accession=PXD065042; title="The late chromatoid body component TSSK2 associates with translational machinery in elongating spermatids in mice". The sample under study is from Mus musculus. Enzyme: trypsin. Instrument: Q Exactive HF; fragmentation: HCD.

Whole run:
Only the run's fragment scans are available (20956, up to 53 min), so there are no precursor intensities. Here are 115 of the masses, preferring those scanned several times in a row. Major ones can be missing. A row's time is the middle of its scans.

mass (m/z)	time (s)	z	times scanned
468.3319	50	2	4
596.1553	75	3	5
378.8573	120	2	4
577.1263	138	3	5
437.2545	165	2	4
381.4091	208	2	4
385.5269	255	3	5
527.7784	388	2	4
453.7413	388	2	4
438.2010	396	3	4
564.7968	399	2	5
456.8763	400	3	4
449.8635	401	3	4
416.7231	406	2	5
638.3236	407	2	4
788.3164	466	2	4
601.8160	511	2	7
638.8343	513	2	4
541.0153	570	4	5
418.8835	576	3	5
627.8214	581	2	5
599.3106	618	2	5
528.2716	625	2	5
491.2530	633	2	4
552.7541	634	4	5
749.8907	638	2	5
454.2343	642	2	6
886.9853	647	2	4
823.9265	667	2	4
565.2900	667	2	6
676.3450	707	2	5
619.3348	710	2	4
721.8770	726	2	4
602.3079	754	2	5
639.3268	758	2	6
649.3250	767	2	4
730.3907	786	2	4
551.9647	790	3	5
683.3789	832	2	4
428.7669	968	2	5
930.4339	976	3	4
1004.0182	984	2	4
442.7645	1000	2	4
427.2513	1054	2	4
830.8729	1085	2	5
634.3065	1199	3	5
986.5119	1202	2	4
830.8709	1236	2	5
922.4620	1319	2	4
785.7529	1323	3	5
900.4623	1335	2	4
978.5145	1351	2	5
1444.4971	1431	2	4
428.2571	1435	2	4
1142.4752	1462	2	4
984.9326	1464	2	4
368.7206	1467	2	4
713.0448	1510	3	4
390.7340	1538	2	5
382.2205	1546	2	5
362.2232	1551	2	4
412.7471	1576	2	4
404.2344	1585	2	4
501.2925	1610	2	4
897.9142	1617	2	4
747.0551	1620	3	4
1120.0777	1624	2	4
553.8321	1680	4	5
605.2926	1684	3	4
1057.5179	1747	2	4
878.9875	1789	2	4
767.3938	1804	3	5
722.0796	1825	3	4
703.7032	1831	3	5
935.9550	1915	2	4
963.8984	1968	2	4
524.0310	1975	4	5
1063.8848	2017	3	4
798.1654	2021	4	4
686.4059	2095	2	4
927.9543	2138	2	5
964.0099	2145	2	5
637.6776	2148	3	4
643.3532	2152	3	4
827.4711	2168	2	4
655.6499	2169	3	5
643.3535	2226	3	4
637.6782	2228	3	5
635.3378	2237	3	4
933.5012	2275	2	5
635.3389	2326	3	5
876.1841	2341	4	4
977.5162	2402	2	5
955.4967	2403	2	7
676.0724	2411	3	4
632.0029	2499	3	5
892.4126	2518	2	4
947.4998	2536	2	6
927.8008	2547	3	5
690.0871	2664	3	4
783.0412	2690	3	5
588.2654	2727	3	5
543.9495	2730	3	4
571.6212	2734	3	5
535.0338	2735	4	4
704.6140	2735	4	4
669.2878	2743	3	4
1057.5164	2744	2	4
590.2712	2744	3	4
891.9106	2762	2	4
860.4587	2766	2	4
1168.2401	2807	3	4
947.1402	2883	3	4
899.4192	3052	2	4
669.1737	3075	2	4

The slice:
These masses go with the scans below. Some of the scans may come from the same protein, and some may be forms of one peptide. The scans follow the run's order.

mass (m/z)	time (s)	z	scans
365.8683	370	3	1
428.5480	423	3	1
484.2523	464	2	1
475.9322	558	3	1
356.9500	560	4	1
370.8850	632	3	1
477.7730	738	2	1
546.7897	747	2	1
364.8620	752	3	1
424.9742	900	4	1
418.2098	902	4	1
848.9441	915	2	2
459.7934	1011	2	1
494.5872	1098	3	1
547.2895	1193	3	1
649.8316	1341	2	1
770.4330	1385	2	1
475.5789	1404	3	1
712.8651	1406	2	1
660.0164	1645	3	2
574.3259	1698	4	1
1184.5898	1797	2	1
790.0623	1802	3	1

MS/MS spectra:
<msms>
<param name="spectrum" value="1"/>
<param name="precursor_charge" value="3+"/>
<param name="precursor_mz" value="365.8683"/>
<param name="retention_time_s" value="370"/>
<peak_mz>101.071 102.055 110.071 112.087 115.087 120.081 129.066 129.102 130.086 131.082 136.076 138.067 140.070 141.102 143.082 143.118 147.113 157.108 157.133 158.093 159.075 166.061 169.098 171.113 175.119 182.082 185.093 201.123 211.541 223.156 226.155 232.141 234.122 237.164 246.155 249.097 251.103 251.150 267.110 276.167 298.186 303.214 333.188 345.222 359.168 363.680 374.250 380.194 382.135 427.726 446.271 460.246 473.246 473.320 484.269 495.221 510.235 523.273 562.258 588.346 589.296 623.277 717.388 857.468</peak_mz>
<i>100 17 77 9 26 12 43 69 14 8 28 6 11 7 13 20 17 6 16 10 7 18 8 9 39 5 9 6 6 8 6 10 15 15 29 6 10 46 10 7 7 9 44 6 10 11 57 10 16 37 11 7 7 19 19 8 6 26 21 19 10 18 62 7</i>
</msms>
Interpreted peaks: 147.113 (y1 +K), 303.214 (y2 +R), 374.250 (y3 +A), 473.320 (y4 +V), 237.164 (y4(2+)), 588.346 (y5 +D), 717.388 (y6 +E), 427.726 (y7(2+) +H), 484.269 (y8(2+) +L), 129.066 (b2 +GA), 623.277 (b6), 129.102 (y1-H2O), 130.086 (y1-NH3), 101.071 (a2), 143.118 (VA-CO internal), 171.113 (VA internal), 223.156 (LH-CO internal), 249.097 (HE-H2O internal), 251.150 (LH internal), 267.110 (HE internal), 380.194 (LHE internal), 382.135 (HED internal), 495.221 (LHED internal), 102.055 (immonium E), 110.071 (immonium H), 112.087 (immonium R-NH3)
Interpretation: GALHEDVARK
Estimated probability: 99%

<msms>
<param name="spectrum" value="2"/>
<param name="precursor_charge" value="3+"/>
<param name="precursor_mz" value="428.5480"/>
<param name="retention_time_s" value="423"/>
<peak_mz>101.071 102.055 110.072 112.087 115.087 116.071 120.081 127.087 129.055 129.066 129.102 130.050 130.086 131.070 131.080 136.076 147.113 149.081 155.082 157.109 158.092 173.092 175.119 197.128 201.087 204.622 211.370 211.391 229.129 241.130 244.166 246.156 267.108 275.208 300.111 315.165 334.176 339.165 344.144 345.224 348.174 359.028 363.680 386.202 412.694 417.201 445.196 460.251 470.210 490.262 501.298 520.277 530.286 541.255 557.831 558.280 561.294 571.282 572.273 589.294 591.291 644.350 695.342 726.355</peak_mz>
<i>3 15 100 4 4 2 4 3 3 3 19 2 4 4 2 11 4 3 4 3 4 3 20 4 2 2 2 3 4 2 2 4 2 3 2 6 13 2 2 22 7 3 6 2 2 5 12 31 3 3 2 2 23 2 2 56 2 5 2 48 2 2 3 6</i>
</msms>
Interpreted peaks: 175.119 (y1 +R), 246.156 (y2 +A), 345.224 (y3 +V), 460.251 (y4 +D), 589.294 (y5 +E), 726.355 (y6 +H), 363.680 (y6(2+)), 445.196 (b4), 558.280 (b5 +L), 695.342 (b6 +H), 348.174 (b6(2+)), 412.694 (b7(2+) +E), 470.210 (b8(2+) +D), 157.109 (y1-H2O), 158.092 (y1-NH3), 229.129 (y2-NH3), 571.282 (y5-H2O), 572.273 (y5-NH3), 300.111 (b2-NH3), 541.255 (b5-NH3), 339.165 (b6-H2O(2+)), 417.201 (a4), 530.286 (a5), 101.071 (GA-CO internal), 129.066 (GA internal), 267.108 (HE internal), 344.144 (EDV internal), 102.055 (immonium E), 110.072 (immonium H), 112.087 (immonium R-NH3)
Interpretation: C[Carbamidomethyl]RGALHEDVAR
Estimated probability: 99%

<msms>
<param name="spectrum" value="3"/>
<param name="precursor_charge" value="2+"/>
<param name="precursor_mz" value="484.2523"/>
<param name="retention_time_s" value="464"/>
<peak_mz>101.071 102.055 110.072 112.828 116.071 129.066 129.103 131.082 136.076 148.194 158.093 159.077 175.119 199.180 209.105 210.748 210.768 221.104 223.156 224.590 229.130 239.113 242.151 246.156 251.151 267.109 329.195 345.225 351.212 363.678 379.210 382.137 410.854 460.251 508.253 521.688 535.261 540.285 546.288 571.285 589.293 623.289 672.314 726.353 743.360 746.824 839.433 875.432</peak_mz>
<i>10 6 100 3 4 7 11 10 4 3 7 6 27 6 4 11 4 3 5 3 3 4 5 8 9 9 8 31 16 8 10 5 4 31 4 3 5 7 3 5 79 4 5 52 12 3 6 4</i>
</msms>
Relative to scan 1, this peptide measures about 128.09 Da lighter. The peaks in common include scan 1's b2 and b6. Moved by the same mass: scan 1's y2 to 175.119 (y1 here), y3 to 246.156 (y2 here), y4 to 345.225 (y3 here), y5 to 460.251 (y4 here), y6 to 589.293 (y5 here).
Interpreted peaks: 175.119 (y1 +R), 246.156 (y2 +A), 345.225 (y3 +V), 460.251 (y4 +D), 589.293 (y5 +E), 726.353 (y6 +H), 363.678 (y6(2+)), 839.433 (y7 +L), 129.066 (b2 +GA), 242.151 (b3 +L), 379.210 (b4 +H), 508.253 (b5 +E), 623.289 (b6 +D), 158.093 (y1-NH3), 229.130 (y2-NH3), 571.285 (y5-H2O), 101.071 (a2), 351.212 (a4), 223.156 (LH-CO internal), 239.113 (HE-CO internal), 251.151 (LH internal), 267.109 (HE internal), 382.137 (HED internal), 102.055 (immonium E), 110.072 (immonium H)
Interpretation: GALHEDVAR
Estimated probability: 99%

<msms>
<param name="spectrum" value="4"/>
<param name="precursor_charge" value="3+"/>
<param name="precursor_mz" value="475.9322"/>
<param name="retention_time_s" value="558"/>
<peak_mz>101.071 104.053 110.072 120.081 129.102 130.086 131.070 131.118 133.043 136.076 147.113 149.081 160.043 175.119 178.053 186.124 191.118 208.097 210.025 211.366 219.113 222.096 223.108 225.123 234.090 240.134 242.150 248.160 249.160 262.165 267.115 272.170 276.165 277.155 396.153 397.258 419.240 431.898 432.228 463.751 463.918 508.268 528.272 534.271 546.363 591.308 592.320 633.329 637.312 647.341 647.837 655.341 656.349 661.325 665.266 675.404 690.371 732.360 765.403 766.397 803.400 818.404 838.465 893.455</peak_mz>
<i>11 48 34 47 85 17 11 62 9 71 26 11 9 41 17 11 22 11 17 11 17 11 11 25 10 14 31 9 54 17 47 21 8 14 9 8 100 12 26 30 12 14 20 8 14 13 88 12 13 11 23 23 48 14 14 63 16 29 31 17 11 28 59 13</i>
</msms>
Interpreted peaks: 175.119 (y1 +R), 272.170 (y2 +P), 419.240 (y3 +F), 534.271 (y4 +D), 633.329 (y5 +V), 463.751 (y7(2+) +HR), 528.272 (y8(2+) +E), 592.320 (y9(2+) +K), 656.349 (y10(2+) +Q), 242.150 (b2 +IQ), 647.341 (y10-H2O(2+)), 647.837 (y10-NH3(2+)), 225.123 (b2-NH3), 101.071 (immonium Q), 110.072 (immonium H), 120.081 (immonium F)
Interpretation: IQKEHRVDFPR as its M+1 isotope
Estimated probability: 99%

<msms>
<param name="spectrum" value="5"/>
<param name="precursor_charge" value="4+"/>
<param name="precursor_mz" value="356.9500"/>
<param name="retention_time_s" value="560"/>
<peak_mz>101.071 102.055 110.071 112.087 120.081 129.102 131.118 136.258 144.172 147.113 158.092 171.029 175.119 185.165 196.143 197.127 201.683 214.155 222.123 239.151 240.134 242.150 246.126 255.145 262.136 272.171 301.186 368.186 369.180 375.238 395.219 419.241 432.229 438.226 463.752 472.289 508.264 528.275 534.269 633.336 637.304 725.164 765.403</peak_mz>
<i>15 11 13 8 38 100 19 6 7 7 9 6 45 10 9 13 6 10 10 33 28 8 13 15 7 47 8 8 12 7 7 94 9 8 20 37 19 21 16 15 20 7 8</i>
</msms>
Interpreted peaks: 175.119 (y1 +R), 272.171 (y2 +P), 419.241 (y3 +F), 534.269 (y4 +D), 633.336 (y5 +V), 395.219 (y6(2+) +R), 463.752 (y7(2+) +H), 528.275 (y8(2+) +E), 242.150 (b2 +IQ), 158.092 (y1-NH3), 255.145 (y2-NH3), 214.155 (a2), 508.264 (HRVD internal), 101.071 (immonium Q), 102.055 (immonium E), 110.071 (immonium H), 112.087 (immonium R-NH3), 120.081 (immonium F)
Interpretation: IQKEHRVDFPR
Estimated probability: 99%

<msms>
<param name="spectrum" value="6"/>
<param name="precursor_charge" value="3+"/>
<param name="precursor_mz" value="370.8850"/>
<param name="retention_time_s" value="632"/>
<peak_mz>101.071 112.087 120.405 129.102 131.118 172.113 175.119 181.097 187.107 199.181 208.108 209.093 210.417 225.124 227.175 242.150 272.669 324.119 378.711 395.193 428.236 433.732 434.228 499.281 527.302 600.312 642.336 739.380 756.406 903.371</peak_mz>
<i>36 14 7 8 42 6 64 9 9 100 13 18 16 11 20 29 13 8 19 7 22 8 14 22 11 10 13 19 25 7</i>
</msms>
Interpreted peaks: 175.119 (y1 +R), 272.669 (y4(2+) +VNR), 756.406 (y6 +PD), 378.711 (y6(2+)), 499.281 (y8(2+) +LQ), 227.175 (b2 +IL), 428.236 (y3-NH3), 527.302 (y4-NH3), 642.336 (y5-NH3), 739.380 (y6-NH3), 433.732 (y7-H2O(2+)), 434.228 (y7-NH3(2+)), 199.181 (a2), 242.150 (LQ internal), 101.071 (immonium Q), 112.087 (immonium R-NH3)
Interpretation: ILQPDVNRR
Estimated probability: 99%

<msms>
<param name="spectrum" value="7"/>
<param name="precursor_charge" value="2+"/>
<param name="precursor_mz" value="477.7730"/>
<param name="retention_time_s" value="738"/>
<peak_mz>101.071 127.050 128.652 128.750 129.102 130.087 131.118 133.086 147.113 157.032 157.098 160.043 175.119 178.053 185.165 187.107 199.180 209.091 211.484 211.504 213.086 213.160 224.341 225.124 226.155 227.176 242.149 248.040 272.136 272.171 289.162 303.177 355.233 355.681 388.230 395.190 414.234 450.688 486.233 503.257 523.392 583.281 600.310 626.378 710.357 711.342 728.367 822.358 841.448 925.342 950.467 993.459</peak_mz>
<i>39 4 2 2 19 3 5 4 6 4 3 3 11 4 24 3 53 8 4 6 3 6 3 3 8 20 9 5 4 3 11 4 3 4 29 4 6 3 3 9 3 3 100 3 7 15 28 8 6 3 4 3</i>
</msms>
Against scan 6, this peptide measures about 156.10 Da lighter. Recurring here: that scan's b2 and y1. Moved by the same mass: that scan's y6 to 600.310 (y5 here).
Interpreted peaks: 175.119 (y1 +R), 289.162 (y2 +N), 388.230 (y3 +V), 503.257 (y4 +D), 600.310 (y5 +P), 728.367 (y6 +Q), 841.448 (y7 +L), 227.176 (b2 +IL), 355.233 (b3 +Q), 272.136 (y2-NH3), 486.233 (y4-NH3), 583.281 (y5-NH3), 710.357 (y6-H2O), 711.342 (y6-NH3), 355.681 (y6-H2O(2+)), 199.180 (a2), 213.086 (PD internal), 242.149 (LQ internal), 101.071 (immonium Q)
Interpretation: ILQPDVNR
Estimated probability: 99%

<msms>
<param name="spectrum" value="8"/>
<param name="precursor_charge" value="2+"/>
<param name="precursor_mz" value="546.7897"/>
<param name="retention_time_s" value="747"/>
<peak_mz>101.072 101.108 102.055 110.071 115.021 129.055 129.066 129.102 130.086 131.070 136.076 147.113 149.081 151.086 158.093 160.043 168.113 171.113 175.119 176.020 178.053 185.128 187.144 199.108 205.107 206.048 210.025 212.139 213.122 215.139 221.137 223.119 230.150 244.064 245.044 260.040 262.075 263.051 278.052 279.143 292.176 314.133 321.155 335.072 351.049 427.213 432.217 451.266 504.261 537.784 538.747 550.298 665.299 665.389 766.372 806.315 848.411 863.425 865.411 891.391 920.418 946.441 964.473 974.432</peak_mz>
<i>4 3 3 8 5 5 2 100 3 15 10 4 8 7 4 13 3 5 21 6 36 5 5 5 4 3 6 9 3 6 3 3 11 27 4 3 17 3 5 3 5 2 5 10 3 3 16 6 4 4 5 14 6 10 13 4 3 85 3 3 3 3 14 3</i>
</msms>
Interpreted peaks: 175.119 (y1 +R), 550.298 (y4 +FVE), 766.372 (y6 +TD), 863.425 (y7 +P), 432.217 (y7(2+)), 964.473 (y8 +T), 230.150 (b2 +KT), 158.093 (y1-NH3), 212.139 (b2-H2O), 213.122 (b2-NH3), 101.108 (a1), 537.784 (p-H2O(2+)), 314.133 (PTD internal), 102.055 (immonium E)
Interpretation: KTPTDFVER
Estimated probability: 99%

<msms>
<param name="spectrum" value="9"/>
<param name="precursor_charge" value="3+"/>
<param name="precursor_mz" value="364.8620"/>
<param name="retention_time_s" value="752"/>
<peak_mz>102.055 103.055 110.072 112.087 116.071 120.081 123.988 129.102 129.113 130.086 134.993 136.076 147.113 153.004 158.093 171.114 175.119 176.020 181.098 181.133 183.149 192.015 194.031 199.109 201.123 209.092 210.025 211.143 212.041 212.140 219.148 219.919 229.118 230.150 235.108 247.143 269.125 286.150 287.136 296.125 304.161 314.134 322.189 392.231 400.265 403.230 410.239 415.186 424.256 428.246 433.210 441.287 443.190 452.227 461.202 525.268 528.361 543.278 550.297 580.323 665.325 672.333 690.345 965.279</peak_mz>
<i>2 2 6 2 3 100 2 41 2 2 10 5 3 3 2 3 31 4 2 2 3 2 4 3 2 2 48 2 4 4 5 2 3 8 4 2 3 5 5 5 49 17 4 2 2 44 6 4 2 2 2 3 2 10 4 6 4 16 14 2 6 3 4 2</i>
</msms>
Same neutral mass as scan 8, in a different charge state and at about the same time. Shared peaks include that scan's b2, y1 and y4.
Interpreted peaks: 175.119 (y1 +R), 304.161 (y2 +E), 403.230 (y3 +V), 550.297 (y4 +F), 665.325 (y5 +D), 230.150 (b2 +KT), 428.246 (b4 +PT), 543.278 (b5 +D), 690.345 (b6 +F), 158.093 (y1-NH3), 286.150 (y2-H2O), 287.136 (y2-NH3), 212.140 (b2-H2O), 410.239 (b4-H2O), 525.268 (b5-H2O), 672.333 (b6-H2O), 171.114 (TP-CO internal), 181.098 (TP-H2O internal), 199.109 (TP internal), 201.123 (VE-CO internal), 219.148 (FV-CO internal), 229.118 (VE internal), 247.143 (FV internal), 296.125 (PTD-H2O internal), 314.134 (PTD internal), 461.202 (PTDF internal), 102.055 (immonium E), 112.087 (immonium R-NH3), 120.081 (immonium F), 129.113 (immonium R)
Interpretation: KTPTDFVER
Estimated probability: 99%

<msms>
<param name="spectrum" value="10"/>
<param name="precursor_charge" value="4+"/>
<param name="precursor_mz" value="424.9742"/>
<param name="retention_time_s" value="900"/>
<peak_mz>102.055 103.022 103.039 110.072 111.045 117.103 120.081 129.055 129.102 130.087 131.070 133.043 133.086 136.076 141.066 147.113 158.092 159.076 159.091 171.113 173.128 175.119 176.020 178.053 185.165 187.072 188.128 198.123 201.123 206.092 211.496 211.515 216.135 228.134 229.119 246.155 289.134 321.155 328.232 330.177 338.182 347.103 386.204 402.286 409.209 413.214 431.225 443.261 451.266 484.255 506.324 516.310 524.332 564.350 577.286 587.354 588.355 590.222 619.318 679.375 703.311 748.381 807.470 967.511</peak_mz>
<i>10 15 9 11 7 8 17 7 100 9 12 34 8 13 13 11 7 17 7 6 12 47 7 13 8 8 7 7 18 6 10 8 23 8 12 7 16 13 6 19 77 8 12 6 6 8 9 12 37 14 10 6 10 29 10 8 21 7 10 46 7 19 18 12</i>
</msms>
Interpreted peaks: 175.119 (y1 +R), 338.182 (y2 +Y), 451.266 (y3 +I), 564.350 (y4 +L), 679.375 (y5 +D), 807.470 (y6 +K), 484.255 (y7(2+) +C[Carbamidomethyl]), 577.286 (y9(2+) +GE), 216.135 (b2 +SK), 330.177 (b3 +N), 443.261 (b4 +L), 158.092 (y1-NH3), 321.155 (y2-NH3), 198.123 (b2-H2O), 347.103 (GEC[Carbamidomethyl] internal), 386.204 (NLTG internal), 102.055 (immonium E), 133.043 (immonium C(cam)), 136.076 (immonium Y)
Interpretation: SKNLTGEC[Carbamidomethyl]KDLIYR
Estimated probability: 98%

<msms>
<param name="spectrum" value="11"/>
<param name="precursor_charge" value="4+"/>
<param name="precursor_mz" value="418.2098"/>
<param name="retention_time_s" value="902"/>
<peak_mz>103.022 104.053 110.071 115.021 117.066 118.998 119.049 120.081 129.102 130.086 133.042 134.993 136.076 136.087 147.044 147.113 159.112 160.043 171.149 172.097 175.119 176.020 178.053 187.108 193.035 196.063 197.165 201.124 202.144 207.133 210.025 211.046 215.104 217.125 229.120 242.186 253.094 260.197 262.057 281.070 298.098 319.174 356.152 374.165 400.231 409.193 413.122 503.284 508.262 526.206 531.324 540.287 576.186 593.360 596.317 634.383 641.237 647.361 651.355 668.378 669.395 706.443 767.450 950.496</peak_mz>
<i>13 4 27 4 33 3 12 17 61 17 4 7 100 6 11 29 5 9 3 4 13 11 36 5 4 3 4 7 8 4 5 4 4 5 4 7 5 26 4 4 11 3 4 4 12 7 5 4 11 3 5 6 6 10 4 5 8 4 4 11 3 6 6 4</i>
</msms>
Interpreted peaks: 147.113 (y1 +K), 260.197 (y2 +L), 531.324 (y4 +RD), 668.378 (y5 +H), 767.450 (y6 +V), 576.186 (b4), 129.102 (y1-H2O), 130.086 (y1-NH3), 242.186 (y2-H2O), 651.355 (y5-NH3), 409.193 (HRD internal), 413.122 (C[Carbamidomethyl]HD internal), 508.262 (VHRD internal), 526.206 (C[Carbamidomethyl]HDL internal), 110.071 (immonium H), 133.042 (immonium C(cam)), 136.076 (immonium Y)
Interpretation: YC[Carbamidomethyl]HDLDVVHRDLK
Estimated probability: 99%

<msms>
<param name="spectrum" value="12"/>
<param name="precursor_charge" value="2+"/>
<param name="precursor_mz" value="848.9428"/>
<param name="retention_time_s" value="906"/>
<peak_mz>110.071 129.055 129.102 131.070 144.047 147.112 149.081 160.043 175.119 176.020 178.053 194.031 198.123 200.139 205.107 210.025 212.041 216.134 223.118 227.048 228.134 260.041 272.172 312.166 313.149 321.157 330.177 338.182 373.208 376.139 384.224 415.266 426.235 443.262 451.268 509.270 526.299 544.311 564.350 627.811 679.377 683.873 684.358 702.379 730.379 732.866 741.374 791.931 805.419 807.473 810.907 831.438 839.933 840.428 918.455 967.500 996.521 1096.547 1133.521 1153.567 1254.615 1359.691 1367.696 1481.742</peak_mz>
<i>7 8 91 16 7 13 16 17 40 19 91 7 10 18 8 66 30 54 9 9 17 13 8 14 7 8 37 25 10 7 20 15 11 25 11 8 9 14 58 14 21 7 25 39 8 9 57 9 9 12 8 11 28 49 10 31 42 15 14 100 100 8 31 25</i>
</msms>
The same neutral mass as scan 10, in a different charge state and at about the same time. Recurring here: that scan's b3, b4, y1, y2, y3, y4, y5 and y6.
Interpreted peaks: 175.119 (y1 +R), 338.182 (y2 +Y), 451.268 (y3 +I), 564.350 (y4 +L), 679.377 (y5 +D), 807.473 (y6 +K), 967.500 (y7 +C[Carbamidomethyl]), 1096.547 (y8 +E), 1153.567 (y9 +G), 1254.615 (y10 +T), 627.811 (y10(2+)), 1367.696 (y11 +L), 684.358 (y11(2+)), 1481.742 (y12 +N), 741.374 (y12(2+)), 805.419 (y13(2+) +K), 216.134 (b2 +SK), 330.177 (b3 +N), 443.262 (b4 +L), 544.311 (b5 +T), 730.379 (b7 +GE), 1133.521 (b10 +C[Carbamidomethyl]KD), 1359.691 (b12 +LI), 321.157 (y2-NH3), 732.866 (y12-NH3(2+)), 198.123 (b2-H2O), 312.166 (b3-H2O), 313.149 (b3-NH3), 426.235 (b4-NH3), 526.299 (b5-H2O), 415.266 (a4), 702.379 (a7), 839.933 (p-H2O(2+)), 840.428 (p-NH3(2+)), 200.139 (NL-CO internal), 228.134 (NL internal)
Interpretation: SKNLTGEC[Carbamidomethyl]KDLIYR
Estimated probability: 99%

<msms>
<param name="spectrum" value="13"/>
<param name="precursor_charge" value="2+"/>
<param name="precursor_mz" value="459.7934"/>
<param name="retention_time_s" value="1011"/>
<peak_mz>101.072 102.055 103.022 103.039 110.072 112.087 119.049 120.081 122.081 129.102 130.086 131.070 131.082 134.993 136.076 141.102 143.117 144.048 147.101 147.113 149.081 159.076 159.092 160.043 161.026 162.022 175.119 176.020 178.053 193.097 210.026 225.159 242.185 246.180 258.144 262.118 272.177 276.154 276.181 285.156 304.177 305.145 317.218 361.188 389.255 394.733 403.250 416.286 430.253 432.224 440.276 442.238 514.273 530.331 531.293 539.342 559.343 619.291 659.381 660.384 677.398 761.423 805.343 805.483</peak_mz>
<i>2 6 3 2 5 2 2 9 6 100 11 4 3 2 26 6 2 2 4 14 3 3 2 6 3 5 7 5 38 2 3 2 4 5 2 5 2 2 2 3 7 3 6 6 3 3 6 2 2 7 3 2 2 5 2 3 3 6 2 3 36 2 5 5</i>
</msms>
Interpreted peaks: 147.113 (y1 +K), 246.180 (y2 +V), 317.218 (y3 +A), 416.286 (y4 +V), 530.331 (y5 +N), 677.398 (y6 +F), 403.250 (y7(2+) +K), 242.185 (b2 +LK), 389.255 (b3 +F), 129.102 (y1-H2O), 130.086 (y1-NH3), 394.733 (y7-NH3(2+)), 225.159 (b2-NH3), 285.156 (NVA internal), 361.188 (FNV internal), 432.224 (FNVA internal), 120.081 (immonium F)
Interpretation: LKFNVAVK
Estimated probability: 99%

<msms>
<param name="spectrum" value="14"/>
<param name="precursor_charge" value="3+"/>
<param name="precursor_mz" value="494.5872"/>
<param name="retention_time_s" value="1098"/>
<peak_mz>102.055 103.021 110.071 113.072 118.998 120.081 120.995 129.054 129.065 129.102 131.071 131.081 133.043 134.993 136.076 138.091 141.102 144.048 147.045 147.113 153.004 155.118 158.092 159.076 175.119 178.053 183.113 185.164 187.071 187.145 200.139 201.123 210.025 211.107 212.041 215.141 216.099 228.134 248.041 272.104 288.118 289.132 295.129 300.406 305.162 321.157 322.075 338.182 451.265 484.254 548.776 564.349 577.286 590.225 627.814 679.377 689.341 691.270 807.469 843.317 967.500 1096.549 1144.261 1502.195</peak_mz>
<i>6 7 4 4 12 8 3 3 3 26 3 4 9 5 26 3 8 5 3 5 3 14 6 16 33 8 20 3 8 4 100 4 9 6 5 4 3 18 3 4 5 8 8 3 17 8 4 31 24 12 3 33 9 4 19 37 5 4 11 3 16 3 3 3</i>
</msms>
Against scan 10, the neutral mass is about 215.13 Da lighter. The peaks in common include scan 10's y1, y2, y3, y4, y5, y6, y7(2+) and y9(2+). Shifted by that mass: that scan's b4 to 228.134 (b2 here).
Interpreted peaks: 175.119 (y1 +R), 338.182 (y2 +Y), 451.265 (y3 +I), 564.349 (y4 +L), 679.377 (y5 +D), 807.469 (y6 +K), 967.500 (y7 +C[Carbamidomethyl]), 484.254 (y7(2+)), 1096.549 (y8 +E), 548.776 (y8(2+)), 577.286 (y9(2+) +G), 627.814 (y10(2+) +T), 228.134 (b2 +NL), 158.092 (y1-NH3), 321.157 (y2-NH3), 211.107 (b2-NH3), 200.139 (a2), 131.081 (TG-CO internal), 159.076 (TG internal), 187.071 (GE internal), 187.145 (LT-CO internal), 215.141 (LT internal), 288.118 (TGE internal), 289.132 (C[Carbamidomethyl]K internal), 102.055 (immonium E), 133.043 (immonium C(cam)), 136.076 (immonium Y)
Interpretation: NLTGEC[Carbamidomethyl]KDLIYR
Estimated probability: 99%

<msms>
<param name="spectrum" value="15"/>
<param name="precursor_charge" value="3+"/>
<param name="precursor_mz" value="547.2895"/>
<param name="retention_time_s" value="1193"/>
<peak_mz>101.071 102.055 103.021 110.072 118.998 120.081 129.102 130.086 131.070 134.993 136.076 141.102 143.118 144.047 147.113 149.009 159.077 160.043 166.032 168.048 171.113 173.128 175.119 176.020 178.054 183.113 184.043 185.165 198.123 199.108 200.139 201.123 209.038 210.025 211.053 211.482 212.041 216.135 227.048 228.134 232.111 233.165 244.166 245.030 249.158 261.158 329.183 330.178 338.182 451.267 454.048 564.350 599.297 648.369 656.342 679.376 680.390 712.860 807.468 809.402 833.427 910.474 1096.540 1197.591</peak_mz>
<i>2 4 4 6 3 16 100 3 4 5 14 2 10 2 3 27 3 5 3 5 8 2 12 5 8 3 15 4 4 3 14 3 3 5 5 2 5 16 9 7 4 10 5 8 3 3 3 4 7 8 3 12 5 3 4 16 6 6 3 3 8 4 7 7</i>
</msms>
Relative to scan 10, this peptide measures about 57.02 Da lighter. Recurring here: scan 10's b2, b3, y1, y2, y3, y4, y5 and y6.
Interpreted peaks: 175.119 (y1 +R), 338.182 (y2 +Y), 451.267 (y3 +I), 564.350 (y4 +L), 679.376 (y5 +D), 807.468 (y6 +K), 910.474 (y7 +C), 1096.540 (y9 +GE), 1197.591 (y10 +T), 599.297 (y10(2+)), 712.860 (y12(2+) +NL), 216.135 (b2 +SK), 330.178 (b3 +N), 198.123 (b2-H2O), 199.108 (b2-NH3), 329.183 (NLT internal), 102.055 (immonium E), 136.076 (immonium Y)
Interpretation: SKNLTGECKDLIYR
Estimated probability: 99%

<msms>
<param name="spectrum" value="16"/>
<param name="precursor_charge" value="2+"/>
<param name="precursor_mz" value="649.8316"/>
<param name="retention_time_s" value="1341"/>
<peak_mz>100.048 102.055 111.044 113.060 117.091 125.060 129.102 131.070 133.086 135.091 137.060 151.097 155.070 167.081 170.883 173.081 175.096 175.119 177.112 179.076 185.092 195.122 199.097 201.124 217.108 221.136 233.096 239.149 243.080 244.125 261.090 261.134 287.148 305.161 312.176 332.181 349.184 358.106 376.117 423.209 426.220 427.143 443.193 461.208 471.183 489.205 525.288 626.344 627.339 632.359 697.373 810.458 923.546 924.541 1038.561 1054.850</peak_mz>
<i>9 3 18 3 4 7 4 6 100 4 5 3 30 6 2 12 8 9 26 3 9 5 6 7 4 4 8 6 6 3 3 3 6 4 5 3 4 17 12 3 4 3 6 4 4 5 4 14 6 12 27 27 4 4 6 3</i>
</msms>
Interpreted peaks: 175.119 (y1 +R), 312.176 (y2 +H), 426.220 (y3 +N), 525.288 (y4 +V), 626.344 (y5 +T), 697.373 (y6 +A), 349.184 (y6(2+)), 810.458 (y7 +L), 923.546 (y8 +I), 1038.561 (y9 +D), 261.090 (b2 +EM), 376.117 (b3 +D), 489.205 (b4 +I), 305.161 (y5-NH3(2+)), 243.080 (b2-H2O), 358.106 (b3-H2O), 471.183 (b4-H2O), 102.055 (a1), 233.096 (a2), 461.208 (a4)
Interpretation: EMDILATVNHR
Estimated probability: 99%

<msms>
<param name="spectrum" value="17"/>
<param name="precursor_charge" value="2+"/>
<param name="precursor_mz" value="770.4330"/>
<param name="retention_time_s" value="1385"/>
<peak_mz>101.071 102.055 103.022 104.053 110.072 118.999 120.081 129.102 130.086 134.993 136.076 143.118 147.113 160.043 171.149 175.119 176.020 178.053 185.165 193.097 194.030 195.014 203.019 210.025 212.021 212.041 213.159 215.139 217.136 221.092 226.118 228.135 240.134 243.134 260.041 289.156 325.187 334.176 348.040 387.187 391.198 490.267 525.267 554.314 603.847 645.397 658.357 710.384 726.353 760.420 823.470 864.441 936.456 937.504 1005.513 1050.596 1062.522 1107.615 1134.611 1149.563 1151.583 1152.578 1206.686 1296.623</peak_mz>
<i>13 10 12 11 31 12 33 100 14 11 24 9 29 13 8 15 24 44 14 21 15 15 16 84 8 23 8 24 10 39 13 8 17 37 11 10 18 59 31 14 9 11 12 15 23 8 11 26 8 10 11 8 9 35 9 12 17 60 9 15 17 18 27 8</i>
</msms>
Interpreted peaks: 147.113 (y1 +K), 525.267 (y5), 710.384 (y7 +GK), 823.470 (y8 +L), 937.504 (y9 +N), 1050.596 (y10 +I), 1107.615 (y11 +G), 554.314 (y11(2+)), 1206.686 (y12 +V), 603.847 (y12(2+)), 221.092 (b2 +GY), 334.176 (b3 +I), 490.267 (b5 +VG), 129.102 (y1-H2O), 130.086 (y1-NH3), 193.097 (a2), 136.076 (immonium Y)
Interpretation: GYIVGINLGKGSYAK
Estimated probability: 99%
Another precursor seems to contribute: LEFSGGGMDATVQVK (2+), giving 243.134 (b2), 645.397 (y6), 760.420 (y7), 1062.522 (y11), 1149.563 (y12), 1296.623 (y13)

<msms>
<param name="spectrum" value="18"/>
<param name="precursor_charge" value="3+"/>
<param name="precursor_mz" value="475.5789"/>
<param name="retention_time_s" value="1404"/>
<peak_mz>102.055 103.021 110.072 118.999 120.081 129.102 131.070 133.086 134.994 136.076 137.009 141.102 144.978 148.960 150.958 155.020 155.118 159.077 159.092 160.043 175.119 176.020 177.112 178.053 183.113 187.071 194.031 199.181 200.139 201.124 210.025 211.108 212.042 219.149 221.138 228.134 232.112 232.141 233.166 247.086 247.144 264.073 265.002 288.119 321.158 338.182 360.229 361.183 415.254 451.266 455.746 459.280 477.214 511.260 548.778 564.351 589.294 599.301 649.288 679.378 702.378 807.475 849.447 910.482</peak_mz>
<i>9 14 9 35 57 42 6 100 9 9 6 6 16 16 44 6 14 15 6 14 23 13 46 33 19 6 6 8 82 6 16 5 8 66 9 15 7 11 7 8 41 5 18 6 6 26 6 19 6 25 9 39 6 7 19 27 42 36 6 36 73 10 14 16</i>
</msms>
Against scan 14, this peptide measures about 57.02 Da lighter. The peaks in common include scan 14's b2, y1, y2, y3, y4, y5 and y6. Moved by the same mass, divided by the ion's charge: scan 14's y7 to 910.482, y7(2+) to 455.746, y9(2+) to 548.778, y10(2+) to 599.301.
Interpreted peaks: 175.119 (y1 +R), 338.182 (y2 +Y), 451.266 (y3 +I), 564.351 (y4 +L), 679.378 (y5 +D), 807.475 (y6 +K), 910.482 (y7 +C), 455.746 (y7(2+)), 548.778 (y9(2+) +GE), 599.301 (y10(2+) +T), 228.134 (b2 +NL), 321.158 (y2-NH3), 511.260 (y8-H2O(2+)), 211.108 (b2-NH3), 200.139 (a2), 288.119 (TGE internal), 102.055 (immonium E), 136.076 (immonium Y)
Interpretation: NLTGECKDLIYR
Estimated probability: 99%

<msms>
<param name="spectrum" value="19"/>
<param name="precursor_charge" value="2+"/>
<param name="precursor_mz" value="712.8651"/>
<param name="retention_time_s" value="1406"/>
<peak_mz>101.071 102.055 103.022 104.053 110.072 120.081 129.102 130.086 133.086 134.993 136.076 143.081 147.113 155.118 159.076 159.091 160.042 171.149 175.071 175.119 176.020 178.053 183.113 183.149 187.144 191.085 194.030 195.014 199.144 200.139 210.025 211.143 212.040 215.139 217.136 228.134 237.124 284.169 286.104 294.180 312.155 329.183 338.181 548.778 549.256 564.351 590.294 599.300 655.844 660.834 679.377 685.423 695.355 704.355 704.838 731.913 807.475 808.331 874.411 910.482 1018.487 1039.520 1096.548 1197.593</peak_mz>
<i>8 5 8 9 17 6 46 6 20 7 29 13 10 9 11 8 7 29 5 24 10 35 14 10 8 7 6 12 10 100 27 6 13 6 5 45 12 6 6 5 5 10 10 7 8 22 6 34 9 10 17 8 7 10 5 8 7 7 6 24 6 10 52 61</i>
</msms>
Same neutral mass as scan 18, at another charge and at about the same time. The peaks in common include that scan's y1, y2, y4, y5, y6, y7, y9(2+) and y10(2+).
Interpreted peaks: 175.119 (y1 +R), 338.181 (y2 +Y), 564.351 (y4 +LI), 679.377 (y5 +D), 807.475 (y6 +K), 910.482 (y7 +C), 1039.520 (y8 +E), 1096.548 (y9 +G), 548.778 (y9(2+)), 1197.593 (y10 +T), 599.300 (y10(2+)), 655.844 (y11(2+) +L), 228.134 (b2 +NL), 329.183 (b3 +T), 590.294 (y10-H2O(2+)), 312.155 (b3-NH3), 200.139 (a2), 704.355 (p-NH3(2+)), 159.076 (TG internal), 187.144 (LT-CO internal), 215.139 (LT internal), 102.055 (immonium E), 136.076 (immonium Y)
Interpretation: NLTGECKDLIYR
Estimated probability: 99%

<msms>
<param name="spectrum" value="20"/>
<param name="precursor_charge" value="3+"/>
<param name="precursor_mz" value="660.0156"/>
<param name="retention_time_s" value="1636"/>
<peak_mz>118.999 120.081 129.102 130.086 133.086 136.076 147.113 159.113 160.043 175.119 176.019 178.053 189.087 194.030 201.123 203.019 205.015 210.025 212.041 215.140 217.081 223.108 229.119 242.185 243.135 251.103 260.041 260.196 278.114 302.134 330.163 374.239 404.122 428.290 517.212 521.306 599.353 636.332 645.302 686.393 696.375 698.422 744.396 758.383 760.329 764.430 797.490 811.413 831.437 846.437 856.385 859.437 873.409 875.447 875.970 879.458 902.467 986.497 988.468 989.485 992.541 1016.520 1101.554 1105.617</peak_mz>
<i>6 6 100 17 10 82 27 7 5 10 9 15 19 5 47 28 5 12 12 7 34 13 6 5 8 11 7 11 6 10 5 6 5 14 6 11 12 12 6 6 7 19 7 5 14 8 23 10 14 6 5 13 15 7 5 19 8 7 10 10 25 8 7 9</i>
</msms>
Interpreted peaks: 147.113 (y1 +K), 260.196 (y2 +I), 374.239 (y3 +N), 521.306 (y4 +F), 636.332 (y5 +D), 764.430 (y6 +K), 879.458 (y7 +D), 992.541 (y8 +L), 1105.617 (y9 +L), 811.413 (y13(2+)), 229.119 (b2 +DL), 760.329 (b6), 873.409 (b7 +L), 986.497 (b8 +L), 129.102 (y1-H2O), 130.086 (y1-NH3), 242.185 (y2-H2O), 856.385 (b7-NH3), 201.123 (a2), 404.122 (C[Carbamidomethyl]EN internal), 120.081 (immonium F)
Interpretation: DLKC[Carbamidomethyl]ENLLLDKDFNIK
Estimated probability: 99%

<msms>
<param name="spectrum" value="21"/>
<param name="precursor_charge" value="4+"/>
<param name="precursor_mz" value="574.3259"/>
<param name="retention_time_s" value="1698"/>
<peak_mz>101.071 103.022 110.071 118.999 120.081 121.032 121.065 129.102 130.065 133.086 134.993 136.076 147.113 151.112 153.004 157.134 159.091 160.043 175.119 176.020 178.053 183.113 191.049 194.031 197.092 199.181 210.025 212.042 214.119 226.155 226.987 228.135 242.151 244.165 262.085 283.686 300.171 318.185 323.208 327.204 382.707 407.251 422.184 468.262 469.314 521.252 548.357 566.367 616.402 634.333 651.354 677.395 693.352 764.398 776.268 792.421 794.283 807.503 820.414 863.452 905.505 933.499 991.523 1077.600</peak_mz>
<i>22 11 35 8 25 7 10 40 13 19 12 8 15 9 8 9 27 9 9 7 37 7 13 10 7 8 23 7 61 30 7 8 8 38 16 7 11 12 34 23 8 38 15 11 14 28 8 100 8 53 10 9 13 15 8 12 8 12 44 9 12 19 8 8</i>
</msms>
Interpreted peaks: 147.113 (y1 +K), 244.165 (y2 +P), 469.314 (y4 +PK), 566.367 (y5 +P), 283.686 (y5(2+)), 807.503 (y7 +LQ), 407.251 (b3 +RLH), 318.185 (b5(2+) +ID), 764.398 (b6 +E), 382.707 (b6(2+)), 1077.600 (b9 +ILS), 651.354 (b11(2+) +HS), 129.102 (y1-H2O), 226.155 (y2-H2O), 677.395 (y6-NH3), 792.421 (b13-NH3(2+)), 323.208 (PPK internal), 101.071 (immonium Q), 110.071 (immonium H), 159.091 (immonium W)
Interpretation: RLHIDEILSHSWLQPPKPK
Estimated probability: 99%

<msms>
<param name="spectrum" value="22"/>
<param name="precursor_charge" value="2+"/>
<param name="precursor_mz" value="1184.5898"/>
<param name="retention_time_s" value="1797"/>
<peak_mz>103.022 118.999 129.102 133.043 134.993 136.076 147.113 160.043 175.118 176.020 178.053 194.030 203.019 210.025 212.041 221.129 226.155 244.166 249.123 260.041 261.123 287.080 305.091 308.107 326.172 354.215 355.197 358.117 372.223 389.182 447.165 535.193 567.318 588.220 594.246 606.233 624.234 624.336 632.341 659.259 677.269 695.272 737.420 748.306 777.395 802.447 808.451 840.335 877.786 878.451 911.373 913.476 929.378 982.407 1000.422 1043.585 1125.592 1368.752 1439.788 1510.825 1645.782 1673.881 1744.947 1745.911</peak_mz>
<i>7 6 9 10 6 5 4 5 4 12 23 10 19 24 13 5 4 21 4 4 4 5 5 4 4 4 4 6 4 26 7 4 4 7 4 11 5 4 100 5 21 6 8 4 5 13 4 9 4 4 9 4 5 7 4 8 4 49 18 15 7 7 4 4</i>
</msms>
Interpreted peaks: 147.113 (y1 +K), 244.166 (y2 +P), 372.223 (y3 +Q), 632.341 (y5 +PY), 802.447 (y7 +GI), 1043.585 (y9 +LQ), 1368.752 (y12 +PEV), 1439.788 (y13 +A), 1510.825 (y14 +A), 1673.881 (y15 +Y), 1744.947 (y16 +A), 249.123 (b2 +TF), 929.378 (b9), 1000.422 (b10 +A), 129.102 (y1-H2O), 226.155 (y2-H2O), 354.215 (y3-H2O), 355.197 (y3-NH3), 913.476 (y8-NH3), 535.193 (b5-H2O), 606.233 (b6-H2O), 677.269 (b7-H2O), 840.335 (b8-H2O), 911.373 (b9-H2O), 982.407 (b10-H2O), 221.129 (a2), 261.123 (PY internal), 287.080 (C[Carbamidomethyl]GS-H2O internal), 305.091 (C[Carbamidomethyl]GS internal), 308.107 (FC[Carbamidomethyl] internal), 326.172 (PEV internal), 389.182 (PYQ internal), 624.336 (PEVLQG internal), 133.043 (immonium C(cam)), 136.076 (immonium Y)
Interpretation: TFC[Carbamidomethyl]GSAAYAAPEVLQGIPYQPK
Estimated probability: 99%

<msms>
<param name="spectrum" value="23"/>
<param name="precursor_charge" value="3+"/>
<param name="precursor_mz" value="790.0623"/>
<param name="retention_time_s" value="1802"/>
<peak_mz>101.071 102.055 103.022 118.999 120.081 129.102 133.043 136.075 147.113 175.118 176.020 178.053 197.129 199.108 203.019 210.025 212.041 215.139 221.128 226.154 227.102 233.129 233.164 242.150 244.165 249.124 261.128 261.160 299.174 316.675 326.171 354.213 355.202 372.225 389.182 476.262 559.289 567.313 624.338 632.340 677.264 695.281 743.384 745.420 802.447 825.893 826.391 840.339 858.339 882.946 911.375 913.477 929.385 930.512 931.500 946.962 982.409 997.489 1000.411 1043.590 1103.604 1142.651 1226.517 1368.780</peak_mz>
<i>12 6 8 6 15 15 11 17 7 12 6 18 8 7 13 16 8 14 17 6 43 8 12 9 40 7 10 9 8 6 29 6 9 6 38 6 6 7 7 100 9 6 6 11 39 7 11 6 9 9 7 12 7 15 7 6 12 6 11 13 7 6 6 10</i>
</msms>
The same neutral mass as scan 22, at another charge and at about the same time. The peaks in common include that scan's b9, b10, y1, y2, y3, y5, y7 and y9.
Interpreted peaks: 147.113 (y1 +K), 244.165 (y2 +P), 372.225 (y3 +Q), 632.340 (y5 +PY), 316.675 (y5(2+)), 745.420 (y6 +I), 802.447 (y7 +G), 930.512 (y8 +Q), 1043.590 (y9 +L), 1142.651 (y10 +V), 249.124 (b2 +TF), 695.281 (b7), 858.339 (b8 +Y), 929.385 (b9 +A), 1000.411 (b10 +A), 1226.517 (b12 +PE), 129.102 (y1-H2O), 226.154 (y2-H2O), 354.213 (y3-H2O), 355.202 (y3-NH3), 913.477 (y8-NH3), 677.264 (b7-H2O), 840.339 (b8-H2O), 911.375 (b9-H2O), 982.409 (b10-H2O), 221.128 (a2), 199.108 (PE-CO internal), 227.102 (PE internal), 242.150 (LQ internal), 299.174 (LQG internal), 326.171 (PEV internal), 389.182 (PYQ internal), 567.313 (PEVLQ internal), 624.338 (PEVLQG internal), 101.071 (immonium Q), 102.055 (immonium E), 120.081 (immonium F), 133.043 (immonium C(cam)), 136.075 (immonium Y)
Interpretation: TFC[Carbamidomethyl]GSAAYAAPEVLQGIPYQPK
Estimated probability: 99%

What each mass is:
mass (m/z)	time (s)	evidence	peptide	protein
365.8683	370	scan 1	GALHEDVARK	Tssk2
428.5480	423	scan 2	C[Carbamidomethyl]RGALHEDVAR	Tssk2
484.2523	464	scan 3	GALHEDVAR	Tssk2
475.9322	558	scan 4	IQKEHRVDFPR as its M+1 isotope	Tssk2
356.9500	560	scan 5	IQKEHRVDFPR	Tssk2
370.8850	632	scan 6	ILQPDVNRR	Tssk2
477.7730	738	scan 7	ILQPDVNR	Tssk2
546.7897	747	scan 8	KTPTDFVER	Tssk2
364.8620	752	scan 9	KTPTDFVER	Tssk2
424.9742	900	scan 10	SKNLTGEC[Carbamidomethyl]KDLIYR	Tssk2
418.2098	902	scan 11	YC[Carbamidomethyl]HDLDVVHRDLK	Tssk2 (or a close relative)
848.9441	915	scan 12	SKNLTGEC[Carbamidomethyl]KDLIYR	Tssk2
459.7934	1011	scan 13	LKFNVAVK	Tssk2 (or a close relative)
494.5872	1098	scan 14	NLTGEC[Carbamidomethyl]KDLIYR	Tssk2
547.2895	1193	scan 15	SKNLTGECKDLIYR	Tssk2
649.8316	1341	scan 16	EMDILATVNHR	Tssk2
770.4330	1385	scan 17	GYIVGINLGKGSYAK	Tssk2
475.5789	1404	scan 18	NLTGECKDLIYR	Tssk2
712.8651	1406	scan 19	NLTGECKDLIYR	Tssk2
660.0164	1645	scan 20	DLKC[Carbamidomethyl]ENLLLDKDFNIK	Tssk2 (or a close relative)
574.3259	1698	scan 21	RLHIDEILSHSWLQPPKPK	Tssk2
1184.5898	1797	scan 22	TFC[Carbamidomethyl]GSAAYAAPEVLQGIPYQPK	Tssk2 (or a close relative)
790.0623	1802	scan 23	TFC[Carbamidomethyl]GSAAYAAPEVLQGIPYQPK	Tssk2 (or a close relative)

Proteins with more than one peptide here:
- Scans 1, 2, 3, 4, 5, 6, 7, 8, 9, 10, 11, 12, 13, 14, 15, 16, 17, 18, 19, 20, 21, 22 and 23: 16 peptides of Testis-specific serine/threonine-protein kinase 2 (Tssk2, O54863). These scans cover residues 11-25, 34-41, 47-55, 60-70, 104-115, 126-151, 174-195 and 227-278 of its 358 residues. 4 of the peptides could also come from a close relative.